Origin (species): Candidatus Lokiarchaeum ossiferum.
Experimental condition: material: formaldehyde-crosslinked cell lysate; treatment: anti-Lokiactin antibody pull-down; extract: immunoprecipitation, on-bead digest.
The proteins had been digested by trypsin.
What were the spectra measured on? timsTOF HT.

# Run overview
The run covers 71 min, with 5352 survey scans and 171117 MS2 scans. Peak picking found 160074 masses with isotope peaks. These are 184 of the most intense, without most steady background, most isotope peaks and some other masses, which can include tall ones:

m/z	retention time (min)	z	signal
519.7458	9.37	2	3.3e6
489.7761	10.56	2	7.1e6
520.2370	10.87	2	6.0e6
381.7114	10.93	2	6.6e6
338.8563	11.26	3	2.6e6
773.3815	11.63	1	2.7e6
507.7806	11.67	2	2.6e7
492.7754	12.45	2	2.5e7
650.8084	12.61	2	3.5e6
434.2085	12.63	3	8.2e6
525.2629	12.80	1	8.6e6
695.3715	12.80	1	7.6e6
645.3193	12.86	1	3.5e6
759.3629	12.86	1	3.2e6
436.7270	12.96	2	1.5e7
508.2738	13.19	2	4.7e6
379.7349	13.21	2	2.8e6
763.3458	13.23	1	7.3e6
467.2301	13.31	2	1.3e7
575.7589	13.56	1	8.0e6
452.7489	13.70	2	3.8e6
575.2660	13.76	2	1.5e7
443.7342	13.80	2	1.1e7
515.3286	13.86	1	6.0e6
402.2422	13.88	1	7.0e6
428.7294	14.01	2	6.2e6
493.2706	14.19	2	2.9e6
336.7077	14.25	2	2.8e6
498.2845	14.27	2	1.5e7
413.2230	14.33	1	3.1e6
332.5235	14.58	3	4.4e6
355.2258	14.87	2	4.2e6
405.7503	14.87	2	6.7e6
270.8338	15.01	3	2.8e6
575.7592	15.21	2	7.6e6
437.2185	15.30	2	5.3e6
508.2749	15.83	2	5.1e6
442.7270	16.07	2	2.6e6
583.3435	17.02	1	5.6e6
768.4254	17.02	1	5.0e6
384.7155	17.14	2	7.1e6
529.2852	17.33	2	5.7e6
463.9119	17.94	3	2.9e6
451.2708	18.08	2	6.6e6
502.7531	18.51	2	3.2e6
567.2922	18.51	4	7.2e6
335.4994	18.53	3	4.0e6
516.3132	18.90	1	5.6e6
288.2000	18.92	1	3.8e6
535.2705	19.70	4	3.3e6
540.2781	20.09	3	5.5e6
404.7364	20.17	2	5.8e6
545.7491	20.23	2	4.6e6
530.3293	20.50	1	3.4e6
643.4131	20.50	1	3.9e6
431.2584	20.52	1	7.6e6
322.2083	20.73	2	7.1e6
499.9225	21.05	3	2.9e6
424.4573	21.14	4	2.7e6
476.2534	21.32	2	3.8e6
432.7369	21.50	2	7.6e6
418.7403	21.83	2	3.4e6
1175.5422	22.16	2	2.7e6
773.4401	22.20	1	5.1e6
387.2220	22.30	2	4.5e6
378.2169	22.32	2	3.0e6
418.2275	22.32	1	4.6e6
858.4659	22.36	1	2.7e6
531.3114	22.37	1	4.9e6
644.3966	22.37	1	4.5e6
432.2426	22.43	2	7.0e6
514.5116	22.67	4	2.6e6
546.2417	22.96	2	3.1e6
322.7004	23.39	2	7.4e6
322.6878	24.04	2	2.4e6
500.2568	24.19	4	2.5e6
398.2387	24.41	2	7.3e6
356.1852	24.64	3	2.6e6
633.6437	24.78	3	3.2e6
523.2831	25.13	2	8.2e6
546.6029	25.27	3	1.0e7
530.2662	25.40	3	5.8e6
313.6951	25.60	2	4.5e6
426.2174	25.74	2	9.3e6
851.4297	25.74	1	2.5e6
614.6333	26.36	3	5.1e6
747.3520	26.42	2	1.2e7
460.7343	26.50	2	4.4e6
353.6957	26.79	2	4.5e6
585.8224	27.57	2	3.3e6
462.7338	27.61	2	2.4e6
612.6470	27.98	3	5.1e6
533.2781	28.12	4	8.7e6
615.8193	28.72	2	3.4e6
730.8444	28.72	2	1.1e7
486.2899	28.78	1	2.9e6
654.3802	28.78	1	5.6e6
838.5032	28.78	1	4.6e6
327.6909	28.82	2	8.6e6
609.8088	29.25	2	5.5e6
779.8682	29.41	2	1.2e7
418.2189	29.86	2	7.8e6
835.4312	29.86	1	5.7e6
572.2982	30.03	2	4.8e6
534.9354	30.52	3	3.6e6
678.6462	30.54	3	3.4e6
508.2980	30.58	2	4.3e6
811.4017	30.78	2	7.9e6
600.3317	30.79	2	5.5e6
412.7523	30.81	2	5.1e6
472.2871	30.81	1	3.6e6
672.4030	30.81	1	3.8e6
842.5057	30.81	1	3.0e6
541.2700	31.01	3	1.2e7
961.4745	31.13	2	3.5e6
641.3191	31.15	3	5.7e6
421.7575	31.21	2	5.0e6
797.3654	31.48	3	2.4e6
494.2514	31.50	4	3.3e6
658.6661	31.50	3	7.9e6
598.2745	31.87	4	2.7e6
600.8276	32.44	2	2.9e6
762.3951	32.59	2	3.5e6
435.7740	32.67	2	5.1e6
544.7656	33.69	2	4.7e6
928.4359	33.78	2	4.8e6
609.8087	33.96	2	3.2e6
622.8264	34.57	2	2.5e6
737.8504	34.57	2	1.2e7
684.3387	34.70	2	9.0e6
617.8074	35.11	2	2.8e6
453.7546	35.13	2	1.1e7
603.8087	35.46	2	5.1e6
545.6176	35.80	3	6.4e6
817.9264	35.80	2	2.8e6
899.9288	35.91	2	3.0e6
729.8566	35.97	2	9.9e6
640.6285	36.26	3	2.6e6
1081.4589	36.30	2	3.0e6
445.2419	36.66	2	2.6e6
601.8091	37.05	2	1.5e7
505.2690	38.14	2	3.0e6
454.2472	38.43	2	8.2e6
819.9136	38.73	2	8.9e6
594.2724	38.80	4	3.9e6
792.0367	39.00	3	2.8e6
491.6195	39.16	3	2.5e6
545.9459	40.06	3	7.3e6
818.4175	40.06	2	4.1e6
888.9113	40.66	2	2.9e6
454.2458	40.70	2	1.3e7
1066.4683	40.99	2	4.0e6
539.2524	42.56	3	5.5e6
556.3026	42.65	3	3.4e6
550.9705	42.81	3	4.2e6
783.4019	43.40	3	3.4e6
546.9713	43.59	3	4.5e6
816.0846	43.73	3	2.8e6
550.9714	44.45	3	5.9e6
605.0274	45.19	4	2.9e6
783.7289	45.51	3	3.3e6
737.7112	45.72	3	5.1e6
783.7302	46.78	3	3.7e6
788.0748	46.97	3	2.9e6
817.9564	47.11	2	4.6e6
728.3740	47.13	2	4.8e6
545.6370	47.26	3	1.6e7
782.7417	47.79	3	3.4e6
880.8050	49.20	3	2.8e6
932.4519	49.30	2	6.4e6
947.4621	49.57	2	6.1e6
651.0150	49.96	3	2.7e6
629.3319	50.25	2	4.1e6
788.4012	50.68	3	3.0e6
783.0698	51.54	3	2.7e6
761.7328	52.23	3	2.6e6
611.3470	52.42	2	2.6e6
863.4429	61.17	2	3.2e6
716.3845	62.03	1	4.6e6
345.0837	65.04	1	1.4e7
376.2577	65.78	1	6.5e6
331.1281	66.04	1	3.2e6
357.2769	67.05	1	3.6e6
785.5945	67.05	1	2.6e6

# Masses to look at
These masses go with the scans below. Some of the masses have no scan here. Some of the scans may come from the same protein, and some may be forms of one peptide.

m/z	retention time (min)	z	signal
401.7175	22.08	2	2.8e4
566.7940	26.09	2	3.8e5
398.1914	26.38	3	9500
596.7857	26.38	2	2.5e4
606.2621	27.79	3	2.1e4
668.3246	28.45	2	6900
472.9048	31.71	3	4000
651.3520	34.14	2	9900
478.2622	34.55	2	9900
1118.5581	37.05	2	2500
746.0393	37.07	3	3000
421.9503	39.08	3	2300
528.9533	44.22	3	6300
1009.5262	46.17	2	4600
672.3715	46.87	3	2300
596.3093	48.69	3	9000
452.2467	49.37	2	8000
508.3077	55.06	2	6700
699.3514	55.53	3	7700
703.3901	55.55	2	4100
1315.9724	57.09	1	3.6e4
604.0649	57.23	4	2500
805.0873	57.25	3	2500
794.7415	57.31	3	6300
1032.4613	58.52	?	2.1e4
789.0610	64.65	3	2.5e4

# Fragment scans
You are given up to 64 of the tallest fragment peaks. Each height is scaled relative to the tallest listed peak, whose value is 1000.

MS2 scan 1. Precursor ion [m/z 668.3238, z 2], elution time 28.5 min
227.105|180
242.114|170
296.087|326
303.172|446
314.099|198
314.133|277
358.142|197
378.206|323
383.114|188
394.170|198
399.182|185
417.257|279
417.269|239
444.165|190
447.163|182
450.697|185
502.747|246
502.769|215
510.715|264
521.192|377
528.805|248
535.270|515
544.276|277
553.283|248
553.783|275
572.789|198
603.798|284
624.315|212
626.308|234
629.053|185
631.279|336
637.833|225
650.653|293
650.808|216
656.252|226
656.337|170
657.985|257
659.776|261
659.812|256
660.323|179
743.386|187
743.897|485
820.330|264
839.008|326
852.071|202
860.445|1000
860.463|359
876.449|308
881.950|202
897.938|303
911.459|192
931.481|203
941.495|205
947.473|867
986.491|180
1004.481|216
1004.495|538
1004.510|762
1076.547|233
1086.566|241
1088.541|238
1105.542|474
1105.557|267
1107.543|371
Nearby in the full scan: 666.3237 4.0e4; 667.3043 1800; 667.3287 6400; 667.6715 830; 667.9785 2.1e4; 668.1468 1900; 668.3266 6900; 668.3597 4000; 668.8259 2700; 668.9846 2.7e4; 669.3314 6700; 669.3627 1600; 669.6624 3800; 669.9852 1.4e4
Peptide: ETTGSSEDLLQR
How sure: 0.99
Other candidates: none
Fragment annotation: {"y2": 303.17, "b3-H2O": 314.13, "y6-H2O++": 378.21, "y9++": 502.75, "y11++": 603.80, "p-NH3++": 659.81, "y7": 860.45, "y8": 947.47, "y9-H2O": 986.49, "y9": 1004.50, "y10": 1105.54}

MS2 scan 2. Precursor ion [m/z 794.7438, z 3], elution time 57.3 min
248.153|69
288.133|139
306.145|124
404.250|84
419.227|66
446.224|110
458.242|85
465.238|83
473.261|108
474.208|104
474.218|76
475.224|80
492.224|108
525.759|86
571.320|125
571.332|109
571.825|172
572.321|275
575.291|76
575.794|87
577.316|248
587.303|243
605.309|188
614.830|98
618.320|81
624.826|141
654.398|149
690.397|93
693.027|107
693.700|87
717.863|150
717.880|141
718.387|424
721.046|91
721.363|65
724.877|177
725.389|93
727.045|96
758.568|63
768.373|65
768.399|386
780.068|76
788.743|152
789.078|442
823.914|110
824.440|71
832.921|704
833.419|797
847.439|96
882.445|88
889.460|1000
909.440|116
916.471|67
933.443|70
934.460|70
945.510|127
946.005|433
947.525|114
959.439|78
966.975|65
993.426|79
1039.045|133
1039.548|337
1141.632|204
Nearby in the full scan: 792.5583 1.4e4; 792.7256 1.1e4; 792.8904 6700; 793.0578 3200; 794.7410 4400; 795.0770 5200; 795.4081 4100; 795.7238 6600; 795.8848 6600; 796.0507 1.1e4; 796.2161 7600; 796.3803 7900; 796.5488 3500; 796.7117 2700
Peptide: FGTWLLESGYSPVYQHLGVTK
How sure: 0.99
Other candidates: none
Fragment annotation: {"b3-H2O": 288.13, "b3": 306.15, "y4": 404.25, "internal GTWL": 458.24, "y8++": 473.26, "b4-H2O": 474.22, "b4": 492.22, "y10++": 571.32, "y10++ 13C": 571.83, "a5": 577.32, "b5-H2O": 587.30, "b5": 605.31, "y11++": 614.83, "y6": 654.40, "a6": 690.40, "y18+++": 693.03, "b6": 718.39, "y13++": 724.88, "y14++": 768.40, "p-H2O+++": 788.74, "p-NH3+++": 789.08, "y15-H2O++": 823.91, "y15++": 832.92, "y15++ 13C": 833.42, "b7": 847.44, "y16++": 889.46, "b8-H2O": 916.47, "b16++": 933.44, "b8": 934.46, "y8": 945.51, "y17++": 946.01, "y18++": 1039.05, "y10": 1141.63}

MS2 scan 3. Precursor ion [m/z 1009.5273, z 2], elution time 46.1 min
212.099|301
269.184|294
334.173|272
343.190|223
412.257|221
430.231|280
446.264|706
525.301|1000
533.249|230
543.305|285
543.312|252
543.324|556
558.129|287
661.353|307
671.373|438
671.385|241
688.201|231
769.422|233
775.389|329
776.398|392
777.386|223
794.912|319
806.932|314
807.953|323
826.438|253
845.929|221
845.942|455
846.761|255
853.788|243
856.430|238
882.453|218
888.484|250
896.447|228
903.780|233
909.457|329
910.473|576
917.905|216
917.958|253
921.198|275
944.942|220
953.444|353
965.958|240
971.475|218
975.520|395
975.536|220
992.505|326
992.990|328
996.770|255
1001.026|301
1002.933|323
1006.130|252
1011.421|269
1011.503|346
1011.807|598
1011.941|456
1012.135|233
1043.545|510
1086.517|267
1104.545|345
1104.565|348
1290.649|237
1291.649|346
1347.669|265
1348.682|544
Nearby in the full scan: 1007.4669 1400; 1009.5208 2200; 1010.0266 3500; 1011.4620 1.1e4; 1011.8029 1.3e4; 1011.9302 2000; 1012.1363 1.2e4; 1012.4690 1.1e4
Peptide: SIQTLQGSVESLNTNLGEK
How sure: 0.99
Other candidates: none
Fragment annotation: {"b4": 430.23, "y4": 446.26, "b5-H2O": 525.30, "b5": 543.31, "y6": 661.35, "b6": 671.37, "y7": 775.39, "y15++": 794.91, "y8": 888.48, "y17++": 909.46, "y9": 975.52, "p-NH3++": 1001.03, "b10": 1043.55, "y10": 1104.55, "y12": 1290.65, "y12 13C": 1291.65, "y13": 1347.67}

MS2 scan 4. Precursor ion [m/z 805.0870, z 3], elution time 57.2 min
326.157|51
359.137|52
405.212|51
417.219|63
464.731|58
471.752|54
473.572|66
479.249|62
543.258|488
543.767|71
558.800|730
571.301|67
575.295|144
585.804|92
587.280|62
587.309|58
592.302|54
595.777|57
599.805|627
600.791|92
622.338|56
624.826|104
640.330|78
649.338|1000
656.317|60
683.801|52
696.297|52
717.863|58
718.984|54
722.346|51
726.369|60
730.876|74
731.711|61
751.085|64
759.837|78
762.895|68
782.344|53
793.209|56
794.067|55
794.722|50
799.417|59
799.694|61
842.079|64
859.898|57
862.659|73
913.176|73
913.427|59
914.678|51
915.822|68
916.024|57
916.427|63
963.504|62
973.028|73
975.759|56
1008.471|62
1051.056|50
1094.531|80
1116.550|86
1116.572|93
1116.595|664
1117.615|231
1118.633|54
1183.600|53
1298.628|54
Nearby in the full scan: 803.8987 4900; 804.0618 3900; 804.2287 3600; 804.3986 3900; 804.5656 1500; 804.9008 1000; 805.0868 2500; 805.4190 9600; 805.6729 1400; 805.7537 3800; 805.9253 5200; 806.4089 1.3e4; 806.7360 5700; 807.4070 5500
Peptide: RLGGHTGGAYDIVPEMLIADSLK
How sure: 0.60
Other candidates: anything else (confidence 0.40)
Fragment annotation: {"b11++": 543.26, "y10++": 558.80, "b12++": 599.81, "b6": 622.34, "b13-H2O++": 640.33, "b13++": 649.34, "p-NH3+++": 799.42, "y10": 1116.60}

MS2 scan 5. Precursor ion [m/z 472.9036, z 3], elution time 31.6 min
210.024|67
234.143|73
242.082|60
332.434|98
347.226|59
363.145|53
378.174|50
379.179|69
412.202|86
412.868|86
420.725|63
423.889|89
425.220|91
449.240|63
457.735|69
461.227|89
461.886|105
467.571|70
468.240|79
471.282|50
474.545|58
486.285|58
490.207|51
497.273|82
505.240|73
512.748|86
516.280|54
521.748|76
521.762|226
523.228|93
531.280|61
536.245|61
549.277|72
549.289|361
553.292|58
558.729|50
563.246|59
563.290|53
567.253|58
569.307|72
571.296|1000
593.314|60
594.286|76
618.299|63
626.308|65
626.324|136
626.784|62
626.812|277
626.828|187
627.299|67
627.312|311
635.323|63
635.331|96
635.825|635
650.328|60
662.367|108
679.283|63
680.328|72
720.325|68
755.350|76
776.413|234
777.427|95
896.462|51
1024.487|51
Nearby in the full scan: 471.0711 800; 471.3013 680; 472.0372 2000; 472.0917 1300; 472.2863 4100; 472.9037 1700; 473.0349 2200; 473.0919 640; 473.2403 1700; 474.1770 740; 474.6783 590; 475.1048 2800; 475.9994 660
Peptide: FQVEHNISDISK
How sure: 0.90
Other candidates: none
Fragment annotation: {"y2": 234.14, "y3": 347.23, "b6++": 378.17, "y9-H2O++": 512.75, "y9++": 521.76, "y5-H2O": 531.28, "y5": 549.29, "y10++": 571.30, "y11-H2O++": 626.32, "b11-H2O++": 626.81, "y11-H2O++ 13C": 626.83, "b11-NH3++": 627.30, "b11-H2O++ 13C": 627.31, "y11++": 635.32, "y6": 662.37, "b6": 755.35, "y7": 776.41, "y8-NH3": 896.46, "y9-H2O": 1024.49}

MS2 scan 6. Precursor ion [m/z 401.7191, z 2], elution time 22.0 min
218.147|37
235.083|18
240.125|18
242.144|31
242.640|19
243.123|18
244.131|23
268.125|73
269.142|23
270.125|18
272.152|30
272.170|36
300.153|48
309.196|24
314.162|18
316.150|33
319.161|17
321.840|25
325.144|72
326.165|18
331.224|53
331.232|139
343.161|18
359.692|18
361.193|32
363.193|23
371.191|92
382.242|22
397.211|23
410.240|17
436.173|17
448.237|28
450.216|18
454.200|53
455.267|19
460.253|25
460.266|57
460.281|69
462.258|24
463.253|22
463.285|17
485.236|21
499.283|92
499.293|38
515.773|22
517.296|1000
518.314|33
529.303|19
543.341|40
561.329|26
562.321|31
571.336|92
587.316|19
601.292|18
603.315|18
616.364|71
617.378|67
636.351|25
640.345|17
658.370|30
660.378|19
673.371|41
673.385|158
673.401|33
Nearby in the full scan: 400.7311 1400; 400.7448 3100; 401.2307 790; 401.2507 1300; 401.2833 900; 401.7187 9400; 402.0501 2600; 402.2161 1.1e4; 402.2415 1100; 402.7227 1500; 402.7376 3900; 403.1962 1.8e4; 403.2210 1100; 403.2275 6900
Peptide: EGVGELAK
How sure: 0.99
Other candidates: none
Fragment annotation: {"y2": 218.15, "b3-H2O": 268.13, "internal GEL": 300.15, "y3": 331.23, "b4": 343.16, "internal GELA": 371.19, "y5-H2O": 499.28, "y5": 517.30, "y6": 616.36, "y7": 673.39}

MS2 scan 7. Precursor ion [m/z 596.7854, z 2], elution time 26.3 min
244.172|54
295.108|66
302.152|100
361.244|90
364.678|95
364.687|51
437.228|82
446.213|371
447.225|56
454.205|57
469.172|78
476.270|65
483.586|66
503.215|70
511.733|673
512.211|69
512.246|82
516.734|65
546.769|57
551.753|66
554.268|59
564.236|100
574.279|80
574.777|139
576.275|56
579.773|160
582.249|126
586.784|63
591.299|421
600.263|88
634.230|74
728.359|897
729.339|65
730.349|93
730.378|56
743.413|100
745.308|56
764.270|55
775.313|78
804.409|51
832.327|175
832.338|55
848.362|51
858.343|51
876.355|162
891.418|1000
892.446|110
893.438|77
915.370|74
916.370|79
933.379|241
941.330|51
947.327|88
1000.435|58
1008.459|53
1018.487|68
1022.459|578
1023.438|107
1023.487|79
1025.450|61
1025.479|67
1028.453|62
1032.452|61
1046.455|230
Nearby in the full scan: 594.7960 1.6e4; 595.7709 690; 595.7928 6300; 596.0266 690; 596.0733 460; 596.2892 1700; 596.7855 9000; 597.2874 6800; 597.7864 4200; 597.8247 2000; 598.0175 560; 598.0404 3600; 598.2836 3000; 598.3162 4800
Peptide: GIMYHDDTIK
How sure: 0.99
Other candidates: none
Fragment annotation: {"internal MY": 295.11, "b3": 302.15, "y3": 361.24, "y6++": 364.68, "y7++": 446.21, "y4": 476.27, "y8-NH3++": 503.22, "y8++": 511.73, "y5": 591.30, "y6": 728.36, "b7": 832.33, "y7": 891.42, "b8-H2O": 915.37, "b8-H2O 13C": 916.37, "b8": 933.38, "y8": 1022.46, "b9-H2O": 1028.45, "b9": 1046.46}

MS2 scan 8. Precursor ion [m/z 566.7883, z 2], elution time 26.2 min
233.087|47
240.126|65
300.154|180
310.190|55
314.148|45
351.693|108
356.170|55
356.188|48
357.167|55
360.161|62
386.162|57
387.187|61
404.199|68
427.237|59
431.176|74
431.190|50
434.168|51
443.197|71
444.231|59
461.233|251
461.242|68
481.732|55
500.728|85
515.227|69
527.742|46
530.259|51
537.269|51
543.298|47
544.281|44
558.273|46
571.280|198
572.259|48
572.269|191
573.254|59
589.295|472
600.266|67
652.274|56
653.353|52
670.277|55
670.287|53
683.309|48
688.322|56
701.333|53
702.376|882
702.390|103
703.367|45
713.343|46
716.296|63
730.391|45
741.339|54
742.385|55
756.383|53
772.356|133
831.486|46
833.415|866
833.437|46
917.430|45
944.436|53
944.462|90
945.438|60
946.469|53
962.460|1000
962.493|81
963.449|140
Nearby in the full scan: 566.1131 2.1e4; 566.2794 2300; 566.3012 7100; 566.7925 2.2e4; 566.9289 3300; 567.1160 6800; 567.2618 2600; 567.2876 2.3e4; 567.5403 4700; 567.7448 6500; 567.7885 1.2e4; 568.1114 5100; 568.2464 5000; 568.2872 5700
Peptide: AVEMIQNAEK
How sure: 0.99
Other candidates: none
Fragment annotation: {"b3": 300.15, "internal QNA": 314.15, "y6++": 351.69, "b4": 431.19, "y4": 461.23, "y8++": 481.73, "b5": 544.28, "p-NH3++": 558.27, "y5-H2O": 571.28, "y5-NH3": 572.27, "y5": 589.30, "y6": 702.38, "y7": 833.42, "y8-NH3": 945.44, "y8": 962.46}

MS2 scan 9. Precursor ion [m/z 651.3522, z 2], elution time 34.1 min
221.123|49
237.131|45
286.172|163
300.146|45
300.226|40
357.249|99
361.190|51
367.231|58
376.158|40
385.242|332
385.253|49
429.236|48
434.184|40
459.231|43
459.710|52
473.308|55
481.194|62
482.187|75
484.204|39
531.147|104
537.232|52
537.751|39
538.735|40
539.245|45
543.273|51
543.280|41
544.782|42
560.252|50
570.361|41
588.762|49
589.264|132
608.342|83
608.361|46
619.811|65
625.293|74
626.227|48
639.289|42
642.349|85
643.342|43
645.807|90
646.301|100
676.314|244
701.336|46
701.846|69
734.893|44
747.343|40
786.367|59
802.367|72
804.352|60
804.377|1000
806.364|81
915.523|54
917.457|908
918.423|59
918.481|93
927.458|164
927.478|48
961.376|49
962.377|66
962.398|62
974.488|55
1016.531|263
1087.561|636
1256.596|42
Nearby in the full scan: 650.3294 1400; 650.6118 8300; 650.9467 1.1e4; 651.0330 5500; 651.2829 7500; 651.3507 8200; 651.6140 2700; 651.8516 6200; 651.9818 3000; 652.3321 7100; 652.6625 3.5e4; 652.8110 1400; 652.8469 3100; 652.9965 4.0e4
Peptide: TIAVIGATEDPSK
How sure: 0.99
Other candidates: none
Fragment annotation: {"b3": 286.17, "a4": 357.25, "b4-H2O": 367.23, "b4": 385.24, "y9++": 459.23, "p-H2O++": 642.35, "y6": 676.31, "y7": 747.34, "y8-H2O": 786.37, "y8": 804.38, "y9": 917.46, "y10": 1016.53, "y11": 1087.56}

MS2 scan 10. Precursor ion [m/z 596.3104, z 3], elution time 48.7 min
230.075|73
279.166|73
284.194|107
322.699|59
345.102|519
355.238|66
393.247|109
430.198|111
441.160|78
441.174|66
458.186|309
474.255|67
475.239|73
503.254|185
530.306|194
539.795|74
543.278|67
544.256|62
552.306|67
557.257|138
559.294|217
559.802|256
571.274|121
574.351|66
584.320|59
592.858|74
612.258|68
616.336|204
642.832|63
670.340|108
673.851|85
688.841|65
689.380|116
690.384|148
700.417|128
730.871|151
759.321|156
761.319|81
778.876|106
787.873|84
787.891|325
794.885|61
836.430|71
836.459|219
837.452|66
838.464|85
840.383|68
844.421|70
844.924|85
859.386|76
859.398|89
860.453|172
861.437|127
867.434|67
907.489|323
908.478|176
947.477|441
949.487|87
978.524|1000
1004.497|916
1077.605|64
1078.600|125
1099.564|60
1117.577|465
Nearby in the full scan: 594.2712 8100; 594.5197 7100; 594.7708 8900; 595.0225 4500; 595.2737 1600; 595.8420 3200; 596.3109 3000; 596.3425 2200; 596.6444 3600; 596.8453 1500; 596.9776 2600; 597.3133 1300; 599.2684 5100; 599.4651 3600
Peptide: VIDNDLLGSC[Carbamidomethyl]GLHFVK
How sure: 0.99
Other candidates: none
Fragment annotation: {"internal DND": 345.10, "y3": 393.25, "internal IDND": 458.19, "y4": 530.31, "b5": 557.26, "y10++": 559.29, "b6": 670.34, "b13-H2O++": 688.84, "y6": 700.42, "y14-H2O++": 778.88, "y14++": 787.89, "y15++": 844.42, "y15++ 13C": 844.92, "y7": 860.45, "y8": 947.48, "y9": 1004.50, "y10-H2O": 1099.56, "y10": 1117.58}

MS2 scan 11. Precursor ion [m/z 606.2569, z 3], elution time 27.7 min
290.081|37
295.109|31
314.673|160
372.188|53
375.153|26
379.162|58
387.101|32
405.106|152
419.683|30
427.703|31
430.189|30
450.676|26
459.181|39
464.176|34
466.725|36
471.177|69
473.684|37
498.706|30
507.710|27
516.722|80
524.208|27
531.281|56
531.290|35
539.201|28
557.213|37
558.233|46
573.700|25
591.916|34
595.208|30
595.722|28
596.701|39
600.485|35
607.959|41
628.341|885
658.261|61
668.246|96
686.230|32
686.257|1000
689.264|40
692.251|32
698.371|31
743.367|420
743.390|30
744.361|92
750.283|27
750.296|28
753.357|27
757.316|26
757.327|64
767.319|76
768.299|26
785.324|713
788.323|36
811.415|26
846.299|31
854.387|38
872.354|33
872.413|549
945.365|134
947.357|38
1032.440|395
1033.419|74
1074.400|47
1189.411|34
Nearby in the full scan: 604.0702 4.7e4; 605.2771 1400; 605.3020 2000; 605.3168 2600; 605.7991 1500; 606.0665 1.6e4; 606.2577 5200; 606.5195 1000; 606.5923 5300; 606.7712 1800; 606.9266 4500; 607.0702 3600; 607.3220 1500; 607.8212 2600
Peptide: GHGMSSEVC[Carbamidomethyl]EDPENIR
How sure: 0.90
Other candidates: none
Fragment annotation: {"internal C[Carbamidomethyl]E": 290.08, "y5++": 314.67, "y6++": 372.19, "internal C[Carbamidomethyl]ED": 405.11, "y7-H2O++": 427.70, "b9-H2O++": 464.18, "y8-H2O++": 507.71, "y8++": 516.72, "y4": 531.29, "b6-H2O": 539.20, "b6": 557.21, "b11++": 595.21, "y5": 628.34, "a7": 658.26, "b7-H2O": 668.25, "b7": 686.26, "y6": 743.37, "a8": 757.33, "b8-H2O": 767.32, "b8": 785.32, "y7-H2O": 854.39, "y7": 872.41, "b9": 945.37, "y8": 1032.44, "b10": 1074.40, "b11": 1189.41}

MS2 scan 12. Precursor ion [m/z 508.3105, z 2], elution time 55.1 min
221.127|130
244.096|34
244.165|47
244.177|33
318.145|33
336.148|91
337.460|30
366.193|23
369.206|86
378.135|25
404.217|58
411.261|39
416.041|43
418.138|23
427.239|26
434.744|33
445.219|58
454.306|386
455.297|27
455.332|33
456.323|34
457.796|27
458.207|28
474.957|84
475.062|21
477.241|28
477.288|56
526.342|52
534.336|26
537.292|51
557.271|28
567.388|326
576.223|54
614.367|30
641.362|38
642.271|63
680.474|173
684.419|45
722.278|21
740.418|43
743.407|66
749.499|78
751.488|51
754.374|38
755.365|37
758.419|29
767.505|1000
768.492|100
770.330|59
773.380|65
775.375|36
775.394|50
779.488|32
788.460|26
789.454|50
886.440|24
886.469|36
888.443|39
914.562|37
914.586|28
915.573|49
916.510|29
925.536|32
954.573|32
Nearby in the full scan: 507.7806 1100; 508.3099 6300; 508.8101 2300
Peptide: TFSLLPLPK
How sure: 0.99
Other candidates: none
Fragment annotation: {"a2": 221.13, "y2": 244.17, "b3-H2O": 318.15, "internal SLLP": 411.26, "y4": 454.31, "y8++": 457.80, "y5": 567.39, "b6-H2O": 641.36, "y6": 680.47, "y7-H2O": 749.50, "y7": 767.51, "y8": 914.56}

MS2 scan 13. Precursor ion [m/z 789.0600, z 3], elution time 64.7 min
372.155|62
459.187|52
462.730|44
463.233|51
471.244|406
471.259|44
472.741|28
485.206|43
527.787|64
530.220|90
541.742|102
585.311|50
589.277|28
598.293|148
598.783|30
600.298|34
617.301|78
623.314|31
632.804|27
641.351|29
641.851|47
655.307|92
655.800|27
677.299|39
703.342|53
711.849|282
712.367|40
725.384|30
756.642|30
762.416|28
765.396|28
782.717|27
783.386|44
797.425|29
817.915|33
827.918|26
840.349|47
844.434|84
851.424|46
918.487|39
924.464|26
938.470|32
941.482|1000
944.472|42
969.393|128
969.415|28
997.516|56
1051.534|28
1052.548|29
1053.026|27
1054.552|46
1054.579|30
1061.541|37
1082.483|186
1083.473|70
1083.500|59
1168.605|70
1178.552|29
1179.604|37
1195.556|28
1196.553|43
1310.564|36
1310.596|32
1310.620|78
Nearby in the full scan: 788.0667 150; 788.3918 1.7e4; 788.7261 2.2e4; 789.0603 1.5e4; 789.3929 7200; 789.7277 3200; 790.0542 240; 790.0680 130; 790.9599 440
Peptide: no confident match

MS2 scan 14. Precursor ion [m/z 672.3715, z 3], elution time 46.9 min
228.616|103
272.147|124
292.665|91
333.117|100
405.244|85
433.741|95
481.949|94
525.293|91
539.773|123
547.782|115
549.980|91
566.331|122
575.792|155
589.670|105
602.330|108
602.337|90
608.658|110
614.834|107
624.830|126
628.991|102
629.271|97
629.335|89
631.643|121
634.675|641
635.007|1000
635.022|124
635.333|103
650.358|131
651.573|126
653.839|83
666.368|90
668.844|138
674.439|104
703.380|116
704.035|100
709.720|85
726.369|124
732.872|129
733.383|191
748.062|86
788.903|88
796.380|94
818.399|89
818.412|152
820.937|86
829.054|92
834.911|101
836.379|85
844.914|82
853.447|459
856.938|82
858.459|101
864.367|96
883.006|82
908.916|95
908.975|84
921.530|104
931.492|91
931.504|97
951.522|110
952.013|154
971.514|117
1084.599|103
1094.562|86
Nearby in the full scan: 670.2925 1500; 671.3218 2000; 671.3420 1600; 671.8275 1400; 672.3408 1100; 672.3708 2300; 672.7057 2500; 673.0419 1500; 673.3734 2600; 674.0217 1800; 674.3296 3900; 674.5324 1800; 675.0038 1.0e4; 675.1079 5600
Peptide: IPVQIQLEYLDTQGNRK
How sure: 0.99
Other candidates: none
Fragment annotation: {"y9++": 547.78, "internal PVQIQ": 566.33, "y5": 602.34, "y16+++": 634.68, "y16+++ 13C": 635.01, "p-H2O+++": 666.37, "y11++": 668.84, "y6": 703.38, "y12++": 732.87, "y7": 818.41, "y14++": 853.45, "b8": 921.53, "y8": 931.49, "y16++": 951.52, "b9": 1084.60, "y9": 1094.56}

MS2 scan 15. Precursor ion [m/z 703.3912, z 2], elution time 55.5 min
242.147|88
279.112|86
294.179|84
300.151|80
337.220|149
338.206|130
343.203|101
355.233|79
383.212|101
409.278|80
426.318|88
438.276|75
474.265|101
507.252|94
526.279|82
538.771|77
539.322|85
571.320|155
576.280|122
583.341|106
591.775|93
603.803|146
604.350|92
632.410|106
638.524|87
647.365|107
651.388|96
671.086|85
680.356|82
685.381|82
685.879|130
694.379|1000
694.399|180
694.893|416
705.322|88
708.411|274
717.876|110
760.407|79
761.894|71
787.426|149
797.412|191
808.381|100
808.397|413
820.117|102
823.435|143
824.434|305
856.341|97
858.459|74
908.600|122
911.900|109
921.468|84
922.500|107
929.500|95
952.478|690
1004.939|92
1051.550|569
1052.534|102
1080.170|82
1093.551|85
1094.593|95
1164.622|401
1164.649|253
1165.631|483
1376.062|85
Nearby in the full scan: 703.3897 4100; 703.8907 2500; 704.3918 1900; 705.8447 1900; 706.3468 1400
Peptide: QIIVEDGPLFFK
How sure: 0.99
Other candidates: none
Fragment annotation: {"b2": 242.15, "y2": 294.18, "b3-H2O": 337.22, "b3-NH3": 338.21, "b3": 355.23, "y9++": 526.28, "b5": 583.34, "y5": 651.39, "b6-H2O": 680.36, "p-H2O++": 694.38, "y6": 708.41, "y7": 823.44, "y8": 952.48, "y9": 1051.55, "b10-H2O": 1094.59, "y10": 1164.62, "y10 13C": 1165.63}

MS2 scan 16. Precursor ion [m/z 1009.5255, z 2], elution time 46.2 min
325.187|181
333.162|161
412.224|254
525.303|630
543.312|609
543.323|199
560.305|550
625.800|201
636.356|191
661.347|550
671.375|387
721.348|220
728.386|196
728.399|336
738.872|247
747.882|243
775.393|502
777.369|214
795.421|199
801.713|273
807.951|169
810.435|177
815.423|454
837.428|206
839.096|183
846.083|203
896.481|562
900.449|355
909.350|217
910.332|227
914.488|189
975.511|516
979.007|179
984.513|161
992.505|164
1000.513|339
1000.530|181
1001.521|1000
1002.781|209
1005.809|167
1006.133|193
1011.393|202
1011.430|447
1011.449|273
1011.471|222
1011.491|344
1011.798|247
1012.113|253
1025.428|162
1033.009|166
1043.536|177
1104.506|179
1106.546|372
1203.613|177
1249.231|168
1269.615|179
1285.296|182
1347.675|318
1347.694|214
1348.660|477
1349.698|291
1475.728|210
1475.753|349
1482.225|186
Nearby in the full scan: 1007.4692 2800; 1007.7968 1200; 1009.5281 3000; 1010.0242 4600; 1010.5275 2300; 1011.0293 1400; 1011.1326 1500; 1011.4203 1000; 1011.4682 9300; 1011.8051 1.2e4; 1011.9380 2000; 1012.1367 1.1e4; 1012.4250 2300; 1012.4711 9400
Same precursor as scan 3 and at about the same time. Shared peaks include that scan's b5, b6, b10, y6, y7, y9 and y13.
Peptide: SIQTLQGSVESLNTNLGEK
How sure: 0.99
Other candidates: none
Fragment annotation: {"b4-H2O": 412.22, "b5-H2O": 525.30, "b5": 543.31, "y5": 560.31, "y6": 661.35, "b6": 671.38, "b7": 728.40, "y7": 775.39, "b8": 815.42, "b9-H2O": 896.48, "y17-H2O++": 900.45, "b9": 914.49, "y9": 975.51, "p-H2O++": 1000.51, "b10": 1043.54, "y11": 1203.61, "y13": 1347.68, "y14": 1475.73}

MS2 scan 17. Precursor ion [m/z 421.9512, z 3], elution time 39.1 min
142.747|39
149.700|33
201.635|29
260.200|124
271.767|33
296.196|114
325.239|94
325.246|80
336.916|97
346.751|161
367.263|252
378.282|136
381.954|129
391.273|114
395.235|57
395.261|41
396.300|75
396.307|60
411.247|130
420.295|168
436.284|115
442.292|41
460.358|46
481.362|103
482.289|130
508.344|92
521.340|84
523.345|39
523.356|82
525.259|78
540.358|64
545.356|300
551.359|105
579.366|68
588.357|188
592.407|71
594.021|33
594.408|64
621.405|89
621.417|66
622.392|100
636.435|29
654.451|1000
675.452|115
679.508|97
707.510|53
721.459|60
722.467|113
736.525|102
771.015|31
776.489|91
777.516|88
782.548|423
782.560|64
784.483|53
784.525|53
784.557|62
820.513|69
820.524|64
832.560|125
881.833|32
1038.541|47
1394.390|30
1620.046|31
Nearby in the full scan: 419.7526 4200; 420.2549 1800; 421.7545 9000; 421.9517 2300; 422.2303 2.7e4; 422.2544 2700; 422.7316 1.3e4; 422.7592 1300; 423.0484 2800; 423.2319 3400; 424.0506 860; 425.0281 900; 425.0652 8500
Peptide: AITPVKPVVVLK
How sure: 0.90
Other candidates: none
Fragment annotation: {"y2": 260.20, "internal PVV": 296.20, "internal PVVV": 395.26, "b5": 482.29, "internal PVVVL": 508.34, "internal PVKPV": 521.34, "y10++": 540.36, "y6": 654.45, "y7": 782.55}

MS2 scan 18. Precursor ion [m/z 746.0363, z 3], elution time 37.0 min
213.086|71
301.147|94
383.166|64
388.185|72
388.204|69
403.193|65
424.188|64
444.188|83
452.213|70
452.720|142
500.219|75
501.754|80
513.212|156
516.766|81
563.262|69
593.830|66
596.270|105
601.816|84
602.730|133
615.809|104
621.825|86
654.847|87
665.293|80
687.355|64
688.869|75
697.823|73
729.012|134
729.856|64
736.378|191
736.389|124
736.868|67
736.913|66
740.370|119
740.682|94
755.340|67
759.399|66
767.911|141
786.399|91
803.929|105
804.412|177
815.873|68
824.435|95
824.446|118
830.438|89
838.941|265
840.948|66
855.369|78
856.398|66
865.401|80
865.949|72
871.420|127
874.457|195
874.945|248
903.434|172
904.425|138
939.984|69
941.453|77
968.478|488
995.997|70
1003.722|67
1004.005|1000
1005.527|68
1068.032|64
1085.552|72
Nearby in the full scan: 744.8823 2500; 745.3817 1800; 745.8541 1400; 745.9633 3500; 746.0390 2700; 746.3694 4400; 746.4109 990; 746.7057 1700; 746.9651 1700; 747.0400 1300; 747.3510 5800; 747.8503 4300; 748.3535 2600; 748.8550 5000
Peptide: TQAGMAAAGSHTGSLASNYTVLK
How sure: 0.90
Other candidates: none
Fragment annotation: {"b2-NH3": 213.09, "b3": 301.15, "internal GSHT": 383.17, "y13-NH3++": 687.36, "b16-H2O++": 697.82, "p-NH3+++": 740.37, "y15++": 767.91, "y7": 824.45, "y17++": 838.94, "y18-NH3++": 865.95, "y18++": 874.46, "y19++": 939.98, "y20++": 968.48, "y21++": 1004.01, "y22++": 1068.03}

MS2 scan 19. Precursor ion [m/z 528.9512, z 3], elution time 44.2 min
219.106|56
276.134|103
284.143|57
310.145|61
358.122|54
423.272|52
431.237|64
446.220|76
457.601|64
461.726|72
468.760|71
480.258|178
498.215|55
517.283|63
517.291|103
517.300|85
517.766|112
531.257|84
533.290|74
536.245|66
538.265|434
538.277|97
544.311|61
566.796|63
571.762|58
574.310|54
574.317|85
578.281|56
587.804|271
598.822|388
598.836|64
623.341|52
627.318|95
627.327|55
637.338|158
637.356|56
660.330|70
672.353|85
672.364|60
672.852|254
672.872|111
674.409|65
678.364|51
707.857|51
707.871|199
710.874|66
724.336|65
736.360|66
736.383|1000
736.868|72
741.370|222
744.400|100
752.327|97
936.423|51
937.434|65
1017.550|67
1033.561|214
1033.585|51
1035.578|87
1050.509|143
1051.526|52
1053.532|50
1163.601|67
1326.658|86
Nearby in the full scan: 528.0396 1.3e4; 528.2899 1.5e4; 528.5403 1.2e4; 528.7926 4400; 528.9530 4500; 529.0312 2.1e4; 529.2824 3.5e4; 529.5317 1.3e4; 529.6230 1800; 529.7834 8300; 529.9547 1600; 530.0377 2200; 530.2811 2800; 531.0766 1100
Peptide: LGAFYPDREIYLK
How sure: 0.99
Other candidates: none
Fragment annotation: {"internal GAF": 276.13, "y7++": 468.76, "y8++": 517.29, "y9++": 598.82, "y10++": 672.35, "y11++": 707.87, "y12++": 736.38, "y8": 1033.56}
Probable second peptide in the scan: LAAERHPNADVVVNFASFR, 4+, precursor 529.03. Ions: y4 480.26, y5 627.33, b6 678.36, y6 741.37

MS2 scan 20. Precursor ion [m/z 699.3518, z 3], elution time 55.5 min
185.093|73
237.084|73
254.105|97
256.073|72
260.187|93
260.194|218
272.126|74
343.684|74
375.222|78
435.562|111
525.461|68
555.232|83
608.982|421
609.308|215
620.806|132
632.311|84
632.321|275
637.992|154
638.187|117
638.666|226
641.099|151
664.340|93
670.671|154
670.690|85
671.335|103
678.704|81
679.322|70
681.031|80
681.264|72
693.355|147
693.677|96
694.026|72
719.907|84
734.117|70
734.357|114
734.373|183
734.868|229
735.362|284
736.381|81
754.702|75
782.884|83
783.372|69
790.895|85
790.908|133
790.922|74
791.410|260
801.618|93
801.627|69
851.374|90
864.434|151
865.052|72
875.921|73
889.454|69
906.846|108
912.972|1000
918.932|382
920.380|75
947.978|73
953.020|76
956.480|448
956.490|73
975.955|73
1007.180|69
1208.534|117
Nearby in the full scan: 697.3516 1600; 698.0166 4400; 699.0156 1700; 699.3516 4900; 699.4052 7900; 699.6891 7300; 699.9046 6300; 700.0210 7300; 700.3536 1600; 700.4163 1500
Peptide: SPSPFILDENGNRFFDIK
How sure: 0.90
Other candidates: none
Fragment annotation: {"b2": 185.09, "y2": 260.19, "b3": 272.13, "y3": 375.22, "y15+++": 608.98, "y16+++": 637.99, "p-H2O+++": 693.36, "p-NH3+++": 693.68, "y12++": 734.36, "y13++": 790.91, "y14++": 864.43, "y15++": 912.97, "b16++": 918.93, "y16-NH3++": 947.98, "y16++": 956.48}

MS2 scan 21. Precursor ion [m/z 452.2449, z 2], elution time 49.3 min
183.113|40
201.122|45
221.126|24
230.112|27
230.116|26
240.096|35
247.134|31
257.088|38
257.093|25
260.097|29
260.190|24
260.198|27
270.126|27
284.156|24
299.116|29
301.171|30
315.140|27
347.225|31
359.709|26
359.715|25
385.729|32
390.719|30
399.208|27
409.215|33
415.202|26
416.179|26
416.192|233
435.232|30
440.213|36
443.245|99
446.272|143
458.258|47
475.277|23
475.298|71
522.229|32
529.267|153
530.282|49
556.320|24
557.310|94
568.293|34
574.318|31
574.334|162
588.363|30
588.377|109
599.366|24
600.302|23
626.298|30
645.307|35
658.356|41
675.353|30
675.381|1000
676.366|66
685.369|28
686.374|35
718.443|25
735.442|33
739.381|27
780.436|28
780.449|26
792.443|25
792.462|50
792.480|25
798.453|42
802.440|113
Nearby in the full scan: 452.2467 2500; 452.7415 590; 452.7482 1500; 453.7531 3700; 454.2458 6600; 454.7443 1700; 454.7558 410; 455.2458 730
Peptide: DLTQWLK
How sure: 0.90
Other candidates: none
Fragment annotation: {"a2": 201.12, "internal TQ": 230.11, "y2": 260.20, "y6-H2O++": 385.73, "internal TQW": 416.19, "b4-H2O": 440.21, "p-H2O++": 443.25, "y3": 446.27, "y4-H2O": 556.32, "y4-NH3": 557.31, "y4": 574.33, "b5-H2O": 626.30, "y5-NH3": 658.36, "y5": 675.38, "b6-H2O": 739.38}

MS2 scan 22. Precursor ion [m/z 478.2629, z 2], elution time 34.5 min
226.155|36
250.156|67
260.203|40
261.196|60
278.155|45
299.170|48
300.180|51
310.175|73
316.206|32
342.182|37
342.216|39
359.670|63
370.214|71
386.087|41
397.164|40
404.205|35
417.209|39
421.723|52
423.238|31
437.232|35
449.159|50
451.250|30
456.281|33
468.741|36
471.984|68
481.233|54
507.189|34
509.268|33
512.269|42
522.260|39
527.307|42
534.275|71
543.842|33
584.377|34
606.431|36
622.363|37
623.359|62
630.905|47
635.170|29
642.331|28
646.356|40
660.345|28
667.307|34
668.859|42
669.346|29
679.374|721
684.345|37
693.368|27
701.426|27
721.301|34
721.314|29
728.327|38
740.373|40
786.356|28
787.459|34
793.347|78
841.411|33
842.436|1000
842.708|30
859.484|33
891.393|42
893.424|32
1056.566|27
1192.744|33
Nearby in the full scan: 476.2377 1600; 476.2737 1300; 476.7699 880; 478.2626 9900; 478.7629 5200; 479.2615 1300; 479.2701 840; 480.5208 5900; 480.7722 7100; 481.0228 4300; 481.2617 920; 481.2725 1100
Peptide: IYGLQAYK
How sure: 0.98
Other candidates: none
Fragment annotation: {"internal GLQ": 299.17, "y2": 310.18, "y7++": 421.72, "y4": 509.27, "y5": 622.36, "b6": 646.36, "y6": 679.37, "y7": 842.44}

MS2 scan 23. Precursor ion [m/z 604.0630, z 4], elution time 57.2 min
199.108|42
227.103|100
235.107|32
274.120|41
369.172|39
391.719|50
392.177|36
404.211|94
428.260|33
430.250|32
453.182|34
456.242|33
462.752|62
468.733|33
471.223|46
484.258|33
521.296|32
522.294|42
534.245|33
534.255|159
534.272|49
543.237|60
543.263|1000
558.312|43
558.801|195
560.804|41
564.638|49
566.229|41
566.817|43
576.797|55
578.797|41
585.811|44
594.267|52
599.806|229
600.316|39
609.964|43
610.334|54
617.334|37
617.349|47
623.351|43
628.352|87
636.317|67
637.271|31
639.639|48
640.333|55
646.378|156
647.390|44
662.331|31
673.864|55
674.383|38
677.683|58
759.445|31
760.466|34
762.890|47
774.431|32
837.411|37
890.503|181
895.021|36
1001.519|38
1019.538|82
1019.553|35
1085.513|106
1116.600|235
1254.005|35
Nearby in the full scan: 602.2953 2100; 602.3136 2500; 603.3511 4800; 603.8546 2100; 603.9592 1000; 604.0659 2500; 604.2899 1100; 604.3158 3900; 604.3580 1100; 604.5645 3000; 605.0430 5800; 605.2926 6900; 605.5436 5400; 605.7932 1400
Peptide: RLGGHTGGAYDIVPEMLIADSLK
How sure: 0.90
Other candidates: none
Fragment annotation: {"internal PE-CO": 199.11, "internal PE": 227.10, "internal AY": 235.11, "b9++": 404.21, "b5": 521.30, "b11-H2O++": 534.26, "b11++": 543.26, "y10++": 558.80, "b12++": 599.81, "b13-H2O++": 640.33, "y6": 646.38, "b7-NH3": 662.33, "y8": 890.50, "y9": 1019.54, "b11": 1085.51, "y10": 1116.60}

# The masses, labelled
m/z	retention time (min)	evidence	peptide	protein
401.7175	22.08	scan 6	EGVGELAK	Solute-binding protein family 5 domain-containing protein (A0ABY6HPX9)
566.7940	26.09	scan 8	AVEMIQNAEK	1-deoxy-D-xylulose-5-phosphate synthase (A0ABY6HWR4)
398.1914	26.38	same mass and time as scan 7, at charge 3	GIMYHDDTIK	Solute-binding protein family 5 domain-containing protein (A0ABY6HPX9)
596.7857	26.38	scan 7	GIMYHDDTIK	Solute-binding protein family 5 domain-containing protein (A0ABY6HPX9)
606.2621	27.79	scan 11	GHGMSSEVC[Carbamidomethyl]EDPENIR	1-deoxy-D-xylulose-5-phosphate synthase (A0ABY6HWR4)
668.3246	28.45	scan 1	ETTGSSEDLLQR	Uncharacterized protein (A0ABY6HSM6)
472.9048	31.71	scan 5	FQVEHNISDISK	DNA topoisomerase (ATP-hydrolyzing) (A0ABY6I0S3)
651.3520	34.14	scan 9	TIAVIGATEDPSK	Acetate--CoA ligase [ADP-forming] II subunit alpha (A0ABY6HYW5)
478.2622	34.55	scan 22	IYGLQAYK	Acetate--CoA ligase [ADP-forming] II subunit alpha (A0ABY6HYW5)
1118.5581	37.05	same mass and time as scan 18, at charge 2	TQAGMAAAGSHTGSLASNYTVLK	Acetate--CoA ligase [ADP-forming] II subunit alpha (A0ABY6HYW5)
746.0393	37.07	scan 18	TQAGMAAAGSHTGSLASNYTVLK	Acetate--CoA ligase [ADP-forming] II subunit alpha (A0ABY6HYW5)
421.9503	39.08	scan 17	AITPVKPVVVLK	Acetate--CoA ligase [ADP-forming] II subunit alpha (A0ABY6HYW5)
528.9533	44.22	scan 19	LGAFYPDREIYLK	VWFA domain-containing protein (A0ABY6HU61)
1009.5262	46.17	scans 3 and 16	SIQTLQGSVESLNTNLGEK	Uncharacterized protein (A0ABY6HSM6)
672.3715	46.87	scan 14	IPVQIQLEYLDTQGNRK	VWFA domain-containing protein (A0ABY6HU61)
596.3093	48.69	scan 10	VIDNDLLGSC[Carbamidomethyl]GLHFVK	1-deoxy-D-xylulose-5-phosphate synthase (A0ABY6HWR4)
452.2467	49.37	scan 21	DLTQWLK	1-deoxy-D-xylulose-5-phosphate synthase (A0ABY6HWR4)
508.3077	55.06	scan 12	TFSLLPLPK	Acetate--CoA ligase [ADP-forming] II subunit alpha (A0ABY6HYW5)
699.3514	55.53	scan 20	SPSPFILDENGNRFFDIK	1-deoxy-D-xylulose-5-phosphate synthase (A0ABY6HWR4)
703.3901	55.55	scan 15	QIIVEDGPLFFK	VWFA domain-containing protein (A0ABY6HU61)
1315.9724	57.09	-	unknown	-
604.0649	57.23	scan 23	RLGGHTGGAYDIVPEMLIADSLK	1-deoxy-D-xylulose-5-phosphate synthase (A0ABY6HWR4)
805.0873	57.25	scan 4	RLGGHTGGAYDIVPEMLIADSLK (uncertain)	1-deoxy-D-xylulose-5-phosphate synthase (A0ABY6HWR4), if the peptide is right
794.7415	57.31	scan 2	FGTWLLESGYSPVYQHLGVTK	1-deoxy-D-xylulose-5-phosphate synthase (A0ABY6HWR4)
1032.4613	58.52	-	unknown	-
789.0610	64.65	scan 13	unknown	-

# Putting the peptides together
- Scans 1, 3 and 16: 2 peptides of Uncharacterized protein (NEF87_001841, A0ABY6HSM6). These scans cover residues 70-88 and 182-193 of its 250 residues.
- Scans 2, 8, 10, 11, 20, 21 and 23: 7 peptides of 1-deoxy-D-xylulose-5-phosphate synthase (NEF87_004248, A0ABY6HWR4). These scans cover residues 56-78, 220-235, 293-302, 345-360, 486-503, 589-609 and 647-653 of its 655 residues. Scan 4 may belong here too.
- Scans 6 and 7: 2 peptides of Solute-binding protein family 5 domain-containing protein (NEF87_000722, A0ABY6HPX9). These scans cover residues 345-354 and 417-424 of its 596 residues.
- Scans 9, 12, 17, 18 and 22: 5 peptides of Acetate--CoA ligase [ADP-forming] II subunit alpha (NEF87_005013, A0ABY6HYW5). These scans cover residues 10-22, 51-58, 227-238, 242-264 and 287-295 of its 456 residues.
- Scans 14, 15 and 19: 3 peptides of VWFA domain-containing protein (NEF87_003241, A0ABY6HU61). These scans cover residues 188-199, 400-412 and 426-442 of its 567 residues.